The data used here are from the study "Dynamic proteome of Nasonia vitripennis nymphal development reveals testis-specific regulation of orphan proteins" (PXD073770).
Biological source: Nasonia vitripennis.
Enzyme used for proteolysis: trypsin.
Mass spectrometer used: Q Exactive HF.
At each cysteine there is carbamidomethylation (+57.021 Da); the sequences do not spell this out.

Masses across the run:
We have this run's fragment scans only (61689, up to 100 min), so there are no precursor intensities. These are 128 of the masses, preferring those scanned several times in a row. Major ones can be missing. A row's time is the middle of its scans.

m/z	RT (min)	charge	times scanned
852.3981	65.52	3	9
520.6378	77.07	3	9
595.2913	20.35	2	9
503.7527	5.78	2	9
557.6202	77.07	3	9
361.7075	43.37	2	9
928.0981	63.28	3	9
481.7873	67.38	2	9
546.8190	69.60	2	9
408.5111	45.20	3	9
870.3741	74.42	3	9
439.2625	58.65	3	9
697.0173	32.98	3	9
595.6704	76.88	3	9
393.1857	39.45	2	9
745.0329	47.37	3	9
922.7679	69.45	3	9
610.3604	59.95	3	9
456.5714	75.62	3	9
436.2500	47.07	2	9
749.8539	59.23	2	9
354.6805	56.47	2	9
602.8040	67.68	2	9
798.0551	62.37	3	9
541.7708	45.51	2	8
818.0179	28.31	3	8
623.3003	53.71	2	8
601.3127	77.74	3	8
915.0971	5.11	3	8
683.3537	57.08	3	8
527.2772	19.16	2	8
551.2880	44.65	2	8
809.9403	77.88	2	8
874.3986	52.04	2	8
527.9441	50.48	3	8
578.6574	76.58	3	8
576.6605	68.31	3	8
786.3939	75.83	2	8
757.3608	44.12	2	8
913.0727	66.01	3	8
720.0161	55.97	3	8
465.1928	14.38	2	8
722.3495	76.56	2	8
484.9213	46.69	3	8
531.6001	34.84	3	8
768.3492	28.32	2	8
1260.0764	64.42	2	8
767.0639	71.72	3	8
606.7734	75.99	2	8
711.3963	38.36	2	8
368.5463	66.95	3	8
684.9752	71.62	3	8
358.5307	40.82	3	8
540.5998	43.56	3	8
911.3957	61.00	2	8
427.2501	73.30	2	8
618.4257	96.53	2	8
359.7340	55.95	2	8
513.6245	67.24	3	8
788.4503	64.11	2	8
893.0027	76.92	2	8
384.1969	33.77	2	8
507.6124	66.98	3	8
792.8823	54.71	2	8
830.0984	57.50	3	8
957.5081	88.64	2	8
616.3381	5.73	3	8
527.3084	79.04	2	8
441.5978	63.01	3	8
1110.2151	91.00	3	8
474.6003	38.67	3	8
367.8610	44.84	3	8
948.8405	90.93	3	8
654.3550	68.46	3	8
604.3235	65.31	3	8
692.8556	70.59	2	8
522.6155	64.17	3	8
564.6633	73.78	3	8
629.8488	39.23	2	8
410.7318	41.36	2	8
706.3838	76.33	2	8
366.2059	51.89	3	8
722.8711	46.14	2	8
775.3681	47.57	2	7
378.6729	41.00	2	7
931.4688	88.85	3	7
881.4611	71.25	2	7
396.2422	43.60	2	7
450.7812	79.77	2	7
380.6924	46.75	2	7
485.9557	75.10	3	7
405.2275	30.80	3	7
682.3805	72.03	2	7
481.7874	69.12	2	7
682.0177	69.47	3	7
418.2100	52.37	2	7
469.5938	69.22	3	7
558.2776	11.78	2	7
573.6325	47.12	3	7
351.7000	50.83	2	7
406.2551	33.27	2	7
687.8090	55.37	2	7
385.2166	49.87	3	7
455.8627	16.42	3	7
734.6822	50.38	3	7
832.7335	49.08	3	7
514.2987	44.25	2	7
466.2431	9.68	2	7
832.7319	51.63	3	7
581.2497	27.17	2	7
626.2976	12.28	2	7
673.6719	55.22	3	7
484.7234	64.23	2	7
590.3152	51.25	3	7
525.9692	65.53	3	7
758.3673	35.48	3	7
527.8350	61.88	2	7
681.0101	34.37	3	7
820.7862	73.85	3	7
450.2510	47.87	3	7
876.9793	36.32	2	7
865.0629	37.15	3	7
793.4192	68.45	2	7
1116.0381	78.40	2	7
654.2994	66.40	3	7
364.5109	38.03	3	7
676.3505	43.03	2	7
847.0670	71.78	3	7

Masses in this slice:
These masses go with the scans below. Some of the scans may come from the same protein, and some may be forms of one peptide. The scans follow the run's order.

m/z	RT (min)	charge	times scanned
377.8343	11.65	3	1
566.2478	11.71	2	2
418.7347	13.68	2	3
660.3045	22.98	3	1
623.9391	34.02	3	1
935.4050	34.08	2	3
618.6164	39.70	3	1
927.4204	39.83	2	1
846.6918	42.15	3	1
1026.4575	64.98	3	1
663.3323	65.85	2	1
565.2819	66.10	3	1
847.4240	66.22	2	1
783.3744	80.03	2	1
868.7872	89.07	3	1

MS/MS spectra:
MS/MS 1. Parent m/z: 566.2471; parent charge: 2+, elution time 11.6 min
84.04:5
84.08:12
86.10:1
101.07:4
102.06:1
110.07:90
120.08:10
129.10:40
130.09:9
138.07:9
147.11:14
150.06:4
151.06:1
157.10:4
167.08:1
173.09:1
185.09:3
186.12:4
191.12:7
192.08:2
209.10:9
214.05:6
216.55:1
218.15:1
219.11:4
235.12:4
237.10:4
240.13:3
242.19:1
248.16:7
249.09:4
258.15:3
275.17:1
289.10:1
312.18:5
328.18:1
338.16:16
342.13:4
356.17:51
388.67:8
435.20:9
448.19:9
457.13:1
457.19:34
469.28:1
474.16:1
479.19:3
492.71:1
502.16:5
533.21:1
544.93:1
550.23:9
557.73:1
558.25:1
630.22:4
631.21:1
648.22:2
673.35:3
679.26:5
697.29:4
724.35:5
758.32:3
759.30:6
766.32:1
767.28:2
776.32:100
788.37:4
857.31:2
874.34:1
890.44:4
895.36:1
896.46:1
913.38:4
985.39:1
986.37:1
Peptide: FAHPEDCQK, probability 0.99
Ion assignments: 147.11: y1 | 275.17: y2 | 435.20: y3 | 550.23: y4 | 679.26: y5 | 776.32: y6 | 388.67: y6^2 | 913.38: y7 | 457.19: y7^2 | 492.71: y8^2 | 219.11: b2 | 356.17: b3 | 697.29: b6 | 857.31: b7 | 985.39: b8 | 129.10: y1-H2O | 130.09: y1-NH3 | 258.15: y2-NH3 | 533.21: y4-NH3 | 758.32: y6-H2O | 759.30: y6-NH3 | 895.36: y7-H2O | 448.19: y7-H2O^2 | 338.16: b3-H2O | 191.12: a2 | 328.18: a3 | 557.73: parent-NH3^2 | 209.10: int AH | 235.12: int HP | 289.10: int CQ | 342.13: int PED | 479.19: int HPED | 502.16: int PEDC | 630.22: int PEDCQ | 84.04: E-H2O immonium | 84.08: K-NH3 immonium | 101.07: Q immonium | 102.06: E immonium | 110.07: H immonium | 120.08: F immonium

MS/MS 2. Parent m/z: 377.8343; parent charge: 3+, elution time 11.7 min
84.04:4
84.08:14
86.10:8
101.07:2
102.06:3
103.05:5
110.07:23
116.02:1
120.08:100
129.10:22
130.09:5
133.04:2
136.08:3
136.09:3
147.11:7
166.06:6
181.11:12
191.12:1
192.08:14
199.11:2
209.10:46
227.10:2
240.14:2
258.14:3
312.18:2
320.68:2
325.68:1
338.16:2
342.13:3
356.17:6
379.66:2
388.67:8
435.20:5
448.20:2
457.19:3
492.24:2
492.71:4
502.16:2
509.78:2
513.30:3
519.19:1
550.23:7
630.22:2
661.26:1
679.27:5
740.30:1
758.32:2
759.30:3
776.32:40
The same neutral mass as scan 1, at another charge and at about the same time. Recurring here: that scan's y1, y3, y4, y5, y6, y6^2, y7^2 and y8^2.
Peptide: FAHPEDCQK, probability 0.99
Ion assignments: 147.11: y1 | 435.20: y3 | 550.23: y4 | 679.27: y5 | 776.32: y6 | 388.67: y6^2 | 457.19: y7^2 | 492.71: y8^2 | 356.17: b3 | 129.10: y1-H2O | 130.09: y1-NH3 | 258.14: y2-NH3 | 661.26: y5-H2O | 758.32: y6-H2O | 759.30: y6-NH3 | 379.66: y6-H2O^2 | 338.16: b3-H2O | 191.12: a2 | 181.11: int AH-CO | 199.11: int PE-CO | 209.10: int AH | 227.10: int PE | 342.13: int PED | 502.16: int PEDC | 630.22: int PEDCQ | 84.04: E-H2O immonium | 84.08: K-NH3 immonium | 101.07: Q immonium | 102.06: E immonium | 110.07: H immonium | 120.08: F immonium | 133.04: C(cam) immonium

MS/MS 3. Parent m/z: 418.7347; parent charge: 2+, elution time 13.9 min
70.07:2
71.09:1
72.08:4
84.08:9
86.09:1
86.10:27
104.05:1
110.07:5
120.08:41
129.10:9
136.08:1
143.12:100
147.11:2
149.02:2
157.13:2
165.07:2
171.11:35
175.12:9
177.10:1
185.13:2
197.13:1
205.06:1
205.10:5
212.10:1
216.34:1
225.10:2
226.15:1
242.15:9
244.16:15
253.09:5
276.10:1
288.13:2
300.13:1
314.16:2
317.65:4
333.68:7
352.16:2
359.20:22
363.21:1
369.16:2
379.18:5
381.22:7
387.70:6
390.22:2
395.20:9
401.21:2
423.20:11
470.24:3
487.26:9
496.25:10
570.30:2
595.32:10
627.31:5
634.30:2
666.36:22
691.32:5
Peptide: GLAVDHPK, probability 0.99
Ion assignments: 147.11: y1 | 244.16: y2 | 381.22: y3 | 496.25: y4 | 595.32: y5 | 666.36: y6 | 333.68: y6^2 | 390.22: y7^2 | 171.11: b2 | 242.15: b3 | 129.10: y1-H2O | 226.15: y2-H2O | 363.21: y3-H2O | 143.12: a2 | 157.13: int LA-CO | 185.13: int LA | 225.10: int DH-CO | 253.09: int DH | 423.20: int AVDH | 70.07: P immonium | 72.08: V immonium | 84.08: K-NH3 immonium | 86.10: L/I immonium | 110.07: H immonium

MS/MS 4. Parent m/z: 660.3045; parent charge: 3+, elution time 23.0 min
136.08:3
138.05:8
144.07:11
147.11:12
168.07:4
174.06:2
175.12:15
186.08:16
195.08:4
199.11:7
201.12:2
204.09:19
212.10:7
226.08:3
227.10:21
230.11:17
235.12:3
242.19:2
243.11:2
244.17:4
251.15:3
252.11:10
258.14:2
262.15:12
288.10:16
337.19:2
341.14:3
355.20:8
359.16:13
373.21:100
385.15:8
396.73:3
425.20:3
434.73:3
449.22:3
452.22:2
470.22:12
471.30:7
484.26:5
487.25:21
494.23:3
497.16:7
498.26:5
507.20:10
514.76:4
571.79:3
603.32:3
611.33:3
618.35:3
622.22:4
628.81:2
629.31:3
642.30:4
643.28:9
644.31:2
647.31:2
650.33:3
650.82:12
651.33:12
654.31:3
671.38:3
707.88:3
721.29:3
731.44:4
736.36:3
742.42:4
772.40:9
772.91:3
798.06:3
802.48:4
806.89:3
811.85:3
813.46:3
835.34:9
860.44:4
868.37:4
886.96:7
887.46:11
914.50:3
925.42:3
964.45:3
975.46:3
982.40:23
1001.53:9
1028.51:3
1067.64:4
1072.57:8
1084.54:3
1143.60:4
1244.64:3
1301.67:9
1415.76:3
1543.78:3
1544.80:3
Peptide: KINKCDHVFNVDCGDR selected as M+2, probability 0.85
Ion assignments: 175.12: y1 | 507.20: y4 | 622.22: y5 | 721.29: y6 | 835.34: y7 | 982.40: y8 | 868.37: y14^2 | 242.19: b2 | 498.26: b8^2 | 571.79: b9^2 | 628.81: b10^2 | 629.31: b10^2 isotope

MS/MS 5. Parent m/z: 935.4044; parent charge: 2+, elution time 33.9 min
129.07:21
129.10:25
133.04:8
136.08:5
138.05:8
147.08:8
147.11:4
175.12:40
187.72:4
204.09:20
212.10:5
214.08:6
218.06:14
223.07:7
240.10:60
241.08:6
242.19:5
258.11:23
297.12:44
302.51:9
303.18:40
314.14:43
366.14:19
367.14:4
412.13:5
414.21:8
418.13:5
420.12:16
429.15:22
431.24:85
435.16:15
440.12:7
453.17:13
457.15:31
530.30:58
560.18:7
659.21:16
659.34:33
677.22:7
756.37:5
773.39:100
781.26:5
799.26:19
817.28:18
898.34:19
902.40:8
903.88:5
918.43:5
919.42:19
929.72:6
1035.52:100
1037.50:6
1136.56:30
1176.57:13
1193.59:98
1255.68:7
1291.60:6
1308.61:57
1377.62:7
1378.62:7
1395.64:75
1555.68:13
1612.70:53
Peptide: EQGCSDGTVYNEVQQR, probability 0.99
Ion assignments: 175.12: y1 | 303.18: y2 | 431.24: y3 | 530.30: y4 | 659.34: y5 | 773.39: y6 | 1035.52: y8 | 1136.56: y9 | 1193.59: y10 | 1308.61: y11 | 1395.64: y12 | 1555.68: y13 | 1612.70: y14 | 258.11: b2 | 677.22: b6 | 414.21: y3-NH3 | 756.37: y6-NH3 | 918.43: y7-H2O | 919.42: y7-NH3 | 1176.57: y10-NH3 | 1291.60: y11-NH3 | 1377.62: y12-H2O | 1378.62: y12-NH3 | 240.10: b2-H2O | 241.08: b2-NH3 | 297.12: b3-H2O | 457.15: b4-H2O | 659.21: b6-H2O | 817.28: b8-H2O | 218.06: int GC | 420.12: int GCSD | 133.04: C(cam) immonium | 136.08: Y immonium

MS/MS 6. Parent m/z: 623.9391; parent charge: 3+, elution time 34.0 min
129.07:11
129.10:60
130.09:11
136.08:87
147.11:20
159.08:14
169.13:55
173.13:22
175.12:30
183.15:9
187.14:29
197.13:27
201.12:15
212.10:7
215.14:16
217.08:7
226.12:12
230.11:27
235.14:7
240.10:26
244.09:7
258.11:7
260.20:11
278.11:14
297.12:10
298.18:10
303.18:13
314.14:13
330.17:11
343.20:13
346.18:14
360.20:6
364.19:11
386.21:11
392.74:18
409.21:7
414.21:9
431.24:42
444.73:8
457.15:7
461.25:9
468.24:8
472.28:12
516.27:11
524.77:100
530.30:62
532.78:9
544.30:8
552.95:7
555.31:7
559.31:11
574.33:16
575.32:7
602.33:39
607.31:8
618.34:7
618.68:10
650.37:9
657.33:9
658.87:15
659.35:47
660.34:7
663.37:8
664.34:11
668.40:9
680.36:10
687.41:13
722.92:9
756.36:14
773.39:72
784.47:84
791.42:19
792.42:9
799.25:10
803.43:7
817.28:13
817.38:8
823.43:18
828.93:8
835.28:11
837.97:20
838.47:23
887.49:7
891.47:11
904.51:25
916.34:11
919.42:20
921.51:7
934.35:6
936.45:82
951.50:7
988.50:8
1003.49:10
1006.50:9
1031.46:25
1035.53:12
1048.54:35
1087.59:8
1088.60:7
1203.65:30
The same neutral mass as scan 5, in a different charge state and at about the same time. Recurring here: that scan's b2, y1, y2, y3, y4, y5 and y6.
Peptide: EQGCSDGTVYNEVQQR, probability 0.99
Ion assignments: 175.12: y1 | 303.18: y2 | 431.24: y3 | 530.30: y4 | 659.35: y5 | 773.39: y6 | 936.45: y7 | 258.11: b2 | 835.28: b8 | 934.35: b9 | 414.21: y3-NH3 | 756.36: y6-NH3 | 919.42: y7-NH3 | 240.10: b2-H2O | 297.12: b3-H2O | 457.15: b4-H2O | 817.28: b8-H2O | 916.34: b9-H2O | 230.11: a2 | 346.18: int TVY-H2O | 364.19: int TVY | 136.08: Y immonium
Further peaks fit a co-eluting peptide: TIDVCEAAPNR (2+, m/z 623.30): 215.14: b2 | 330.17: b3 | 386.21: y3 | 657.33: y6 | 1031.46: y9

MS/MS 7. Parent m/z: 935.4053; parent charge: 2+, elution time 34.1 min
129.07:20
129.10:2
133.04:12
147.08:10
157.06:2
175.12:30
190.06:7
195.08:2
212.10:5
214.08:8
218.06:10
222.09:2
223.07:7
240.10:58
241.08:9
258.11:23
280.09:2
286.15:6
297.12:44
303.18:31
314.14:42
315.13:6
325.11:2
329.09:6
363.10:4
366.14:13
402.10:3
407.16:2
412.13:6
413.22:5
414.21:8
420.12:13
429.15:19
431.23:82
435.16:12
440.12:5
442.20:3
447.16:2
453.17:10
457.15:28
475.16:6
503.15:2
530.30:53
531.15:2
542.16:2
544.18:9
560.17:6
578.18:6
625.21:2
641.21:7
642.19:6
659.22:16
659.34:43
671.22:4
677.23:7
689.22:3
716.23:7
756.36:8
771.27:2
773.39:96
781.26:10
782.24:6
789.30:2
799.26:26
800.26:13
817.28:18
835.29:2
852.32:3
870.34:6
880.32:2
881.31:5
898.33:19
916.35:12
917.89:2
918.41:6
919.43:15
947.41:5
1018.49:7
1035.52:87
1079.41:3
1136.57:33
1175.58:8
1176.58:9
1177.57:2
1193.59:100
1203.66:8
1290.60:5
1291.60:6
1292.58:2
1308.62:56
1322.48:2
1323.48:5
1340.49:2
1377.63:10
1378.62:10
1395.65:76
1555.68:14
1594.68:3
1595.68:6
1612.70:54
Same neutral mass as scan 6, in a different charge state and at about the same time. Recurring here: that scan's b2, b8, y1, y2, y3, y4, y5 and y6.
Peptide: EQGCSDGTVYNEVQQR, probability 0.99
Ion assignments: 175.12: y1 | 303.18: y2 | 431.23: y3 | 530.30: y4 | 659.34: y5 | 773.39: y6 | 1035.52: y8 | 1136.57: y9 | 1193.59: y10 | 1308.62: y11 | 1395.65: y12 | 1555.68: y13 | 1612.70: y14 | 258.11: b2 | 315.13: b3 | 475.16: b4 | 835.29: b8 | 286.15: y2-NH3 | 413.22: y3-H2O | 414.21: y3-NH3 | 756.36: y6-NH3 | 919.43: y7-NH3 | 1018.49: y8-NH3 | 1175.58: y10-H2O | 1290.60: y11-H2O | 1291.60: y11-NH3 | 1377.63: y12-H2O | 1378.62: y12-NH3 | 1594.68: y14-H2O | 1595.68: y14-NH3 | 240.10: b2-H2O | 241.08: b2-NH3 | 297.12: b3-H2O | 457.15: b4-H2O | 544.18: b5-H2O | 716.23: b7-H2O | 817.28: b8-H2O | 916.35: b9-H2O | 1079.41: b10-H2O | 1323.48: b12-NH3 | 447.16: a4 | 190.06: int GC-CO | 218.06: int GC | 363.10: int CSD | 407.16: int YNE | 420.12: int GCSD | 133.04: C(cam) immonium | 1176.58: y10-H2O isotope

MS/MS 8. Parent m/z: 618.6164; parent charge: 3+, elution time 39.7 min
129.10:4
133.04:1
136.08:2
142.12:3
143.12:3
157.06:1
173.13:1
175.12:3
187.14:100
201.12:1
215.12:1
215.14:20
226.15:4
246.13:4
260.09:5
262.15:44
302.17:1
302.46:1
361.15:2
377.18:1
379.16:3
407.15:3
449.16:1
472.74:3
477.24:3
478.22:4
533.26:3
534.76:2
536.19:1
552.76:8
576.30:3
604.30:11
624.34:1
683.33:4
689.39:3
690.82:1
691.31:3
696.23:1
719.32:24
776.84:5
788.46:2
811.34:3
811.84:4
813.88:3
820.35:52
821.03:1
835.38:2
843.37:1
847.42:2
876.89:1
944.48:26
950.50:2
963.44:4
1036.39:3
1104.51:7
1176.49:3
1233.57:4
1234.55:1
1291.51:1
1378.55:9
Peptide: TLSDGFECPKDAGVDSR, probability 0.99
Ion assignments: 175.12: y1 | 262.15: y2 | 377.18: y3 | 533.26: y5 | 604.30: y6 | 719.32: y7 | 847.42: y8 | 944.48: y9 | 472.74: y9^2 | 1104.51: y10 | 552.76: y10^2 | 690.82: y12^2 | 776.84: y14^2 | 820.35: y15^2 | 876.89: y16^2 | 215.14: b2 | 302.17: b3 | 811.34: y15-H2O^2 | 811.84: y15-NH3^2 | 187.14: a2 | 173.13: int LS-CO | 201.12: int LS | 226.15: int PK | 260.09: int SDG | 407.15: int SDGF | 133.04: C(cam) immonium

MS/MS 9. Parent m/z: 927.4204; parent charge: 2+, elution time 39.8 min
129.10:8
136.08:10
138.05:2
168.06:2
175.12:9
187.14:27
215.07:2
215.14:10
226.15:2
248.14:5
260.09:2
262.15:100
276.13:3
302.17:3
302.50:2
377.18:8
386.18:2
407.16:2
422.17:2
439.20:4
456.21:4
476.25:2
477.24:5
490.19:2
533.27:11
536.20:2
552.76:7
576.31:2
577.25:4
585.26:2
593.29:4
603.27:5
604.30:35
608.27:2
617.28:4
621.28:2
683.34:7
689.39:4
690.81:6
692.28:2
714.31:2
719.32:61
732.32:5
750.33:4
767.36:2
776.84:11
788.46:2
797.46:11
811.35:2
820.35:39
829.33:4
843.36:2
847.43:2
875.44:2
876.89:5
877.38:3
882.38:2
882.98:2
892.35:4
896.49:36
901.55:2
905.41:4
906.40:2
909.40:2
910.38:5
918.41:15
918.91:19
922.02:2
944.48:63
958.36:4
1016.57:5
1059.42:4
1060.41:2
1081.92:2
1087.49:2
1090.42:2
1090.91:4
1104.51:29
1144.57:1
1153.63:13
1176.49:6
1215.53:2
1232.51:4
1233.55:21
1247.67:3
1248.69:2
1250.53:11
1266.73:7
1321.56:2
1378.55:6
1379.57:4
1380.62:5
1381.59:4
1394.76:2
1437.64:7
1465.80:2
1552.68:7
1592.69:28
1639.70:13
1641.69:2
The same neutral mass as scan 8, at another charge and at about the same time. Shared peaks include that scan's y8, y9, y10, y10^2, y12^2, y14^2, y15^2 and y16^2.
Peptide: TLSDGFECPKDAGVDSR, probability 0.99
Ion assignments: 175.12: y1 | 262.15: y2 | 377.18: y3 | 476.25: y4 | 533.27: y5 | 604.30: y6 | 719.32: y7 | 847.43: y8 | 944.48: y9 | 1104.51: y10 | 552.76: y10^2 | 1233.55: y11 | 617.28: y11^2 | 1380.62: y12 | 690.81: y12^2 | 1437.64: y13 | 1552.68: y14 | 776.84: y14^2 | 1639.70: y15 | 820.35: y15^2 | 876.89: y16^2 | 215.14: b2 | 302.17: b3 | 621.28: b6 | 750.33: b7 | 1250.53: b11 | 1321.56: b12 | 1592.69: b15 | 1087.49: y10-NH3 | 1215.53: y11-H2O | 608.27: y11-H2O^2 | 811.35: y15-H2O^2 | 456.21: b5-H2O | 603.27: b6-H2O | 732.32: b7-H2O | 892.35: b8-H2O | 1232.51: b11-H2O | 187.14: a2 | 593.29: a6 | 918.41: parent-H2O^2 | 918.91: parent-NH3^2 | 226.15: int PK | 260.09: int SDG | 386.18: int CPK | 407.16: int SDGF

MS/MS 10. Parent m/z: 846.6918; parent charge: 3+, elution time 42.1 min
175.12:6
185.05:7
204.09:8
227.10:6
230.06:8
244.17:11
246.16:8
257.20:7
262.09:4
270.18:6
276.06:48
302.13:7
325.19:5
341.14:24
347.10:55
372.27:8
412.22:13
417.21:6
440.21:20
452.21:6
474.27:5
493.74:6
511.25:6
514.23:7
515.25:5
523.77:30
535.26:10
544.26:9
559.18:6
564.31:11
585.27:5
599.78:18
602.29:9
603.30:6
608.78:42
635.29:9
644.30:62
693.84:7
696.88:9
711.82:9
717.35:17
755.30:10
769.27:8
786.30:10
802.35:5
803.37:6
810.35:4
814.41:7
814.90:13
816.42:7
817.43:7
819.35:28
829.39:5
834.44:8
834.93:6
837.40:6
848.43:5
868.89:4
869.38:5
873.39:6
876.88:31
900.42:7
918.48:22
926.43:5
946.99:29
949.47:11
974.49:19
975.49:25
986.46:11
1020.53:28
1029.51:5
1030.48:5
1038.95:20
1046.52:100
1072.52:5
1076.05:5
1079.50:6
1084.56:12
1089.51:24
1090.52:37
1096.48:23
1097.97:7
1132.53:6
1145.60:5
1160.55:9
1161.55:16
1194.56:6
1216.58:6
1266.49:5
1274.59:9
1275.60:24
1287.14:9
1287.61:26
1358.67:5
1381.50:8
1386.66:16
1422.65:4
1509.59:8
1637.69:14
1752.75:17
Peptide: CDAPENVPGCEDWYKDDDKKP, probability 0.90
Ion assignments: 244.17: y2 | 372.27: y3 | 717.35: y6 | 1194.56: y9 | 1752.75: y14 | 876.88: y14^2 | 926.43: y15^2 | 1096.48: y18^2 | 276.06: b2 | 347.10: b3 | 786.30: b7 | 1637.69: y13-H2O | 819.35: y13-H2O^2 | 1038.95: y17-H2O^2 | 769.27: b7-NH3 | 341.14: int PEN | 440.21: int PENV | 559.18: int PGCED
Further peaks fit a co-eluting peptide: VGIM[+15.9949]NADGTVNEEVAR (2+, m/z 845.91): 175.12: y1 | 246.16: y2 | 270.18: b3 | 417.21: b4 | 474.27: y4 | 816.42: y7 | 974.49: y9 | 1089.51: y10 | 1160.55: y11 | 1274.59: y12

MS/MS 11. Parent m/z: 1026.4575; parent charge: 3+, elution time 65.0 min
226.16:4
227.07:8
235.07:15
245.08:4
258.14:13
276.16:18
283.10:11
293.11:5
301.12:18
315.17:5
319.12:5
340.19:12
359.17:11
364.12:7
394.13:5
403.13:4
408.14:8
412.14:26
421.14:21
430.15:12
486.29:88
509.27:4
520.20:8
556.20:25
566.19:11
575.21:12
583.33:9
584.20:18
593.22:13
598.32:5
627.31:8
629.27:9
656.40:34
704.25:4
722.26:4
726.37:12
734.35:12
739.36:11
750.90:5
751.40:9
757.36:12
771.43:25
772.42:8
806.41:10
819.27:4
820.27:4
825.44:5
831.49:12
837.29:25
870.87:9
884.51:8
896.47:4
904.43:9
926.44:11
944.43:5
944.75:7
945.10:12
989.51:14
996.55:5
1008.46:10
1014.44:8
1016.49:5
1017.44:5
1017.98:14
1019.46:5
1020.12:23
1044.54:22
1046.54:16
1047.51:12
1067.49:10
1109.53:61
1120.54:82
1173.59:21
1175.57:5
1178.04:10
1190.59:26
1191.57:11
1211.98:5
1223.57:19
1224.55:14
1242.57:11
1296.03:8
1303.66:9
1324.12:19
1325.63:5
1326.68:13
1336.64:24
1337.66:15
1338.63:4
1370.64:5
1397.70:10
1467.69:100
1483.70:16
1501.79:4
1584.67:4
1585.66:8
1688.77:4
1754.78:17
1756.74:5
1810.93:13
Peptide: EDGQYEDPKQCDKFYECIDGLPIEK selected as M+1, probability 0.99
Ion assignments: 276.16: y2 | 486.29: y4 | 656.40: y6 | 771.43: y7 | 884.51: y8 | 1044.54: y9 | 1173.59: y10 | 1336.64: y11 | 1483.70: y12 | 806.41: y13^2 | 1120.54: y18^2 | 1178.04: y19^2 | 1242.57: y20^2 | 1324.12: y21^2 | 245.08: b2 | 430.15: b4 | 593.22: b5 | 722.26: b6 | 837.29: b7 | 870.87: b14^2 | 1296.03: b21^2 | 258.14: y2-H2O | 227.07: b2-H2O | 412.14: b4-H2O | 575.21: b5-H2O | 704.25: b6-H2O | 819.27: b7-H2O | 820.27: b7-NH3 | 1020.12: parent-H2O^3 | 226.16: int PK | 293.11: int YE | 301.12: int DGQ | 340.19: int PIE | 408.14: int YED | 629.27: int PKQCD | 757.36: int PKQCDK

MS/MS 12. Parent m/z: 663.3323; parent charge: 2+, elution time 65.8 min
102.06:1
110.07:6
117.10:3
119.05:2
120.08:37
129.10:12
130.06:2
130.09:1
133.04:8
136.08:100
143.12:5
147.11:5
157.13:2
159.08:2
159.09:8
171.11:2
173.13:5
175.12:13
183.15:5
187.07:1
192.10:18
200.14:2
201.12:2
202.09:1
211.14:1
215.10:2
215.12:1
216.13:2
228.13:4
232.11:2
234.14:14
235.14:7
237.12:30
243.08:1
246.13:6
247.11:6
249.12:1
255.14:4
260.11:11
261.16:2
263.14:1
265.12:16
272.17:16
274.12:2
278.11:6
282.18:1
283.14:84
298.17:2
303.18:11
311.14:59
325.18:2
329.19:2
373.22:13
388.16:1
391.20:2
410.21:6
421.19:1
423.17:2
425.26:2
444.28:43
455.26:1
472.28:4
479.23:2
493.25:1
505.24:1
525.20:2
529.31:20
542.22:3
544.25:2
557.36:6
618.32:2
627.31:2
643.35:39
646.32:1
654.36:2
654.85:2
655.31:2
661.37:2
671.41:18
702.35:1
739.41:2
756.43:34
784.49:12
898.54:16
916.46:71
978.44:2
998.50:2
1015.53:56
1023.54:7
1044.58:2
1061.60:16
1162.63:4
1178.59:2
Peptide: FYVCLNGVTPR, probability 0.90
Ion assignments: 175.12: y1 | 272.17: y2 | 373.22: y3 | 472.28: y4 | 529.31: y5 | 643.35: y6 | 756.43: y7 | 916.46: y8 | 1015.53: y9 | 1178.59: y10 | 311.14: b2 | 410.21: b3 | 255.14: y2-NH3 | 455.26: y4-NH3 | 739.41: y7-NH3 | 998.50: y9-NH3 | 283.14: a2 | 173.13: int VT-CO | 200.14: int LN-CO | 201.12: int VT | 228.13: int LN | 232.11: int VC-CO | 235.14: int YV-CO | 246.13: int CL-CO | 260.11: int VC | 263.14: int YV | 274.12: int CL | 298.17: int VTP | 388.16: int CLN | 423.17: int YVC | 120.08: F immonium | 133.04: C(cam) immonium | 136.08: Y immonium

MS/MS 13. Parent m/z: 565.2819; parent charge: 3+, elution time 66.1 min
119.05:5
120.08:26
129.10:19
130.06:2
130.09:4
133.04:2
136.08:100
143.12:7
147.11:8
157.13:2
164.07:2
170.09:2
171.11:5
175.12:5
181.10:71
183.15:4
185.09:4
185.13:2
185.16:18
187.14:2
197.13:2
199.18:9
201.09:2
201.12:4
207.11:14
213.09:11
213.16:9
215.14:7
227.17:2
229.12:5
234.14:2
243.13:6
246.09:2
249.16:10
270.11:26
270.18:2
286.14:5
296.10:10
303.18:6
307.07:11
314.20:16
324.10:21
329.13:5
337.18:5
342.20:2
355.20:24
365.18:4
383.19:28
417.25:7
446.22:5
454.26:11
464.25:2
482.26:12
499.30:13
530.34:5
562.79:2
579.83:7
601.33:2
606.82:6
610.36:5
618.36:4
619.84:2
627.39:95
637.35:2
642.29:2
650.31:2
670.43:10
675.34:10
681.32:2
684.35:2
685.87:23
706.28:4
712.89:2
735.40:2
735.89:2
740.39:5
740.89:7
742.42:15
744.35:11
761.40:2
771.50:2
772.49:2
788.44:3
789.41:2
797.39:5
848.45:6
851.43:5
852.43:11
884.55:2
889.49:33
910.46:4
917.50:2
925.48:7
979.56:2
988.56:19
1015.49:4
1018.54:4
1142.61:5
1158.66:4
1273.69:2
Peptide: YCPDGLVFDPLNRK, probability 0.99
Ion assignments: 147.11: y1 | 417.25: y3 | 530.34: y4 | 627.39: y5 | 314.20: y5^2 | 742.42: y6 | 889.49: y7 | 988.56: y8 | 1158.66: y10 | 579.83: y10^2 | 1273.69: y11 | 637.35: y11^2 | 685.87: y12^2 | 324.10: b2 | 706.28: b6 | 129.10: y1-H2O | 130.09: y1-NH3 | 610.36: y5-NH3 | 296.10: a2 | 143.12: int GL-CO | 171.11: int GL | 185.09: int PD-CO | 185.16: int LV-CO | 213.09: int PD | 213.16: int LV | 270.11: int PDG | 270.18: int GLV | 286.14: int DGL | 383.19: int PDGL | 482.26: int PDGLV | 120.08: F immonium | 133.04: C(cam) immonium | 136.08: Y immonium

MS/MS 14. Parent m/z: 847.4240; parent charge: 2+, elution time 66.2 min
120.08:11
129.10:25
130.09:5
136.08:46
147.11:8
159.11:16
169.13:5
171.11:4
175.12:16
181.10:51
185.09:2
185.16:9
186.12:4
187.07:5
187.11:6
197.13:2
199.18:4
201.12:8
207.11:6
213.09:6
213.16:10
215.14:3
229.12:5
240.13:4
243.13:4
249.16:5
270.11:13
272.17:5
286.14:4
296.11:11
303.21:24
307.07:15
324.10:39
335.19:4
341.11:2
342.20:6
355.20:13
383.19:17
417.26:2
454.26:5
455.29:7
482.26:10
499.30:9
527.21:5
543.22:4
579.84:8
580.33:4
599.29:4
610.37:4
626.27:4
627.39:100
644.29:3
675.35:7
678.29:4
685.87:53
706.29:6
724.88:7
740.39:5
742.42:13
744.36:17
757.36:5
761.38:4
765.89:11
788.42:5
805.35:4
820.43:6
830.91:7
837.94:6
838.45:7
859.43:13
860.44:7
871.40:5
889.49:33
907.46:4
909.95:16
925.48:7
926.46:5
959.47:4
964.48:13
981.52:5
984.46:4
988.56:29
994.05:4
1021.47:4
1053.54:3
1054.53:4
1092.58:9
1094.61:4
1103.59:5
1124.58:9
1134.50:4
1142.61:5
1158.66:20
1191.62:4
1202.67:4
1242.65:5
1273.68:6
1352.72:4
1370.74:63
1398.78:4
Same neutral mass as scan 13, at another charge and at about the same time. Shared peaks include scan 13's y5, y6, y7, y8, y10, y10^2, y11 and y12^2.
Peptide: YCPDGLVFDPLNRK, probability 0.99
Ion assignments: 147.11: y1 | 303.21: y2 | 417.26: y3 | 627.39: y5 | 742.42: y6 | 889.49: y7 | 988.56: y8 | 1158.66: y10 | 579.84: y10^2 | 1273.68: y11 | 1370.74: y12 | 685.87: y12^2 | 765.89: y13^2 | 324.10: b2 | 706.29: b6 | 805.35: b7 | 129.10: y1-H2O | 130.09: y1-NH3 | 610.37: y5-NH3 | 1352.72: y12-H2O | 296.11: a2 | 678.29: a6 | 171.11: int GL | 185.09: int PD-CO | 213.09: int PD | 270.11: int PDG | 383.19: int PDGL | 482.26: int PDGLV | 120.08: F immonium | 136.08: Y immonium
Further peaks fit a co-eluting peptide: LVLEIAQHLGENTVR (2+, m/z 846.48): 175.12: y1 | 213.16: b2 | 455.29: b4 | 675.35: y6 | 1053.54: y9 | 1124.58: y10

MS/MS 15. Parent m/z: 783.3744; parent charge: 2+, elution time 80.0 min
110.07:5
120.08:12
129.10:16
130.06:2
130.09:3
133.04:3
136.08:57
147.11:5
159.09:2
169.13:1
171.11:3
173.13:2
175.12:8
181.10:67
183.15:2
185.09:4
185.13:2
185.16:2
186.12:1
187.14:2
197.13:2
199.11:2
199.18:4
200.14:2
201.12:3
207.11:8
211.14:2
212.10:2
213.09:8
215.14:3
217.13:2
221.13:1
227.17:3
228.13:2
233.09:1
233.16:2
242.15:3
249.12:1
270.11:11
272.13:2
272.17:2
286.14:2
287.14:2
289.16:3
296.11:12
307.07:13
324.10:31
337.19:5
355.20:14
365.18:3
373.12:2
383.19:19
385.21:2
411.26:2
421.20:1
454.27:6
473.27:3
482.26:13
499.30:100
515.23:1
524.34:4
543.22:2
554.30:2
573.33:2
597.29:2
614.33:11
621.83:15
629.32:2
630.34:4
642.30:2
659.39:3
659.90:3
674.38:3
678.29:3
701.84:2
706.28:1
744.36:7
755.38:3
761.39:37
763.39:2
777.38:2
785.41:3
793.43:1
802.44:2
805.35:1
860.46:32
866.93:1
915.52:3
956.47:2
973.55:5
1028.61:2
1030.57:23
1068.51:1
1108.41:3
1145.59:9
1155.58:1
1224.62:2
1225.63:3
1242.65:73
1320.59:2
Relative to scan 13, the neutral mass is about 128.09 Da lighter. The peaks in common include that scan's b2 and b6. Moved by the same mass: that scan's y3 to 289.16 (y2 here), y5 to 499.30 (y4 here), y6 to 614.33 (y5 here), y7 to 761.39 (y6 here), y8 to 860.46 (y7 here).
Peptide: YCPDGLVFDPLNR, probability 0.99
Ion assignments: 175.12: y1 | 289.16: y2 | 499.30: y4 | 614.33: y5 | 761.39: y6 | 860.46: y7 | 973.55: y8 | 1030.57: y9 | 1145.59: y10 | 1242.65: y11 | 621.83: y11^2 | 701.84: y12^2 | 324.10: b2 | 706.28: b6 | 805.35: b7 | 272.13: y2-NH3 | 1224.62: y11-H2O | 1225.63: y11-NH3 | 296.11: a2 | 678.29: a6 | 171.11: int GL | 183.15: int PL-CO | 185.09: int PD-CO | 200.14: int LN-CO | 211.14: int PL | 213.09: int PD | 228.13: int LN | 270.11: int PDG | 286.14: int DGL | 373.12: int CPD | 383.19: int PDGL | 385.21: int DGLV | 482.26: int PDGLV | 629.32: int PDGLVF | 120.08: F immonium | 133.04: C(cam) immonium | 136.08: Y immonium

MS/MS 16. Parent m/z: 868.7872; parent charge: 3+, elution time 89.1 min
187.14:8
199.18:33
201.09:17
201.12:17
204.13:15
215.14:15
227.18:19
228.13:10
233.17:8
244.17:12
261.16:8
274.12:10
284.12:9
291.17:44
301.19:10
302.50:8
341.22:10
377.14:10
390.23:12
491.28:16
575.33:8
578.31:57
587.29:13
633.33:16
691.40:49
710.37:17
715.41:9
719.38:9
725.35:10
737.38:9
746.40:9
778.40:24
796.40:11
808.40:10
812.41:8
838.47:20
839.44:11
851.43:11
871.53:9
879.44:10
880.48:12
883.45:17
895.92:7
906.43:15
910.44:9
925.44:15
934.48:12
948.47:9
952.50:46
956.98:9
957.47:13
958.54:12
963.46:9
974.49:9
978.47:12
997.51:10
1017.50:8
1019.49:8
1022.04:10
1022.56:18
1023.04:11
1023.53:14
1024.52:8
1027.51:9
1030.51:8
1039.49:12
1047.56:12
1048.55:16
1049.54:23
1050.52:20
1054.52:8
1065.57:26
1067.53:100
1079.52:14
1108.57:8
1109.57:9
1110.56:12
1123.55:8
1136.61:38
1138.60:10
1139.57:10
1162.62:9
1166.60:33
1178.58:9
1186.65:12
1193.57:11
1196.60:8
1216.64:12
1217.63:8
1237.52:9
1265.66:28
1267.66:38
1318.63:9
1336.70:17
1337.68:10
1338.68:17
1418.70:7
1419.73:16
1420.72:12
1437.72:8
Peptide: no reliable match

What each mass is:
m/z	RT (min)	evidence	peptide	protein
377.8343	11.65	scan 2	FAHPEDCQK	Chitin-binding type-2 domain-containing protein (A0A7M6W8F9)
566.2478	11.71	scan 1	FAHPEDCQK	Chitin-binding type-2 domain-containing protein (A0A7M6W8F9)
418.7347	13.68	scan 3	GLAVDHPK	Chitin-binding type-2 domain-containing protein (A0A7M6W8F9)
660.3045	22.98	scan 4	KINKCDHVFNVDCGDR selected as M+2	Chitin-binding type-2 domain-containing protein (A0A7M6W8F9)
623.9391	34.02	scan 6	EQGCSDGTVYNEVQQR	Chitin-binding type-2 domain-containing protein (A0A7M6W8F9)
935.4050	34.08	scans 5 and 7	EQGCSDGTVYNEVQQR	Chitin-binding type-2 domain-containing protein (A0A7M6W8F9)
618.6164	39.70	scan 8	TLSDGFECPKDAGVDSR	Chitin-binding type-2 domain-containing protein (A0A7M6W8F9)
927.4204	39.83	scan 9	TLSDGFECPKDAGVDSR	Chitin-binding type-2 domain-containing protein (A0A7M6W8F9)
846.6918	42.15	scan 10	CDAPENVPGCEDWYKDDDKKP	Chitin-binding type-2 domain-containing protein (A0A7M6W8F9)
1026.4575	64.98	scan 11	EDGQYEDPKQCDKFYECIDGLPIEK selected as M+1	Chitin-binding type-2 domain-containing protein (A0A7M6W8F9)
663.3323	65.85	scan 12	FYVCLNGVTPR	Chitin-binding type-2 domain-containing protein (A0A7M6W8F9)
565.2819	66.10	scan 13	YCPDGLVFDPLNRK	Chitin-binding type-2 domain-containing protein (A0A7M6W8F9)
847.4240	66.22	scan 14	YCPDGLVFDPLNRK	Chitin-binding type-2 domain-containing protein (A0A7M6W8F9)
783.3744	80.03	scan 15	YCPDGLVFDPLNR	Chitin-binding type-2 domain-containing protein (A0A7M6W8F9)
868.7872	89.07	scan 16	unknown	-

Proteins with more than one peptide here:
- Scans 1, 2, 3, 4, 5, 6, 7, 8, 9, 10, 11, 12, 13, 14 and 15: 10 peptides of Chitin-binding type-2 domain-containing protein (A0A7M6W8F9). These scans cover residues 27-80 and 153-234 of its 234 residues.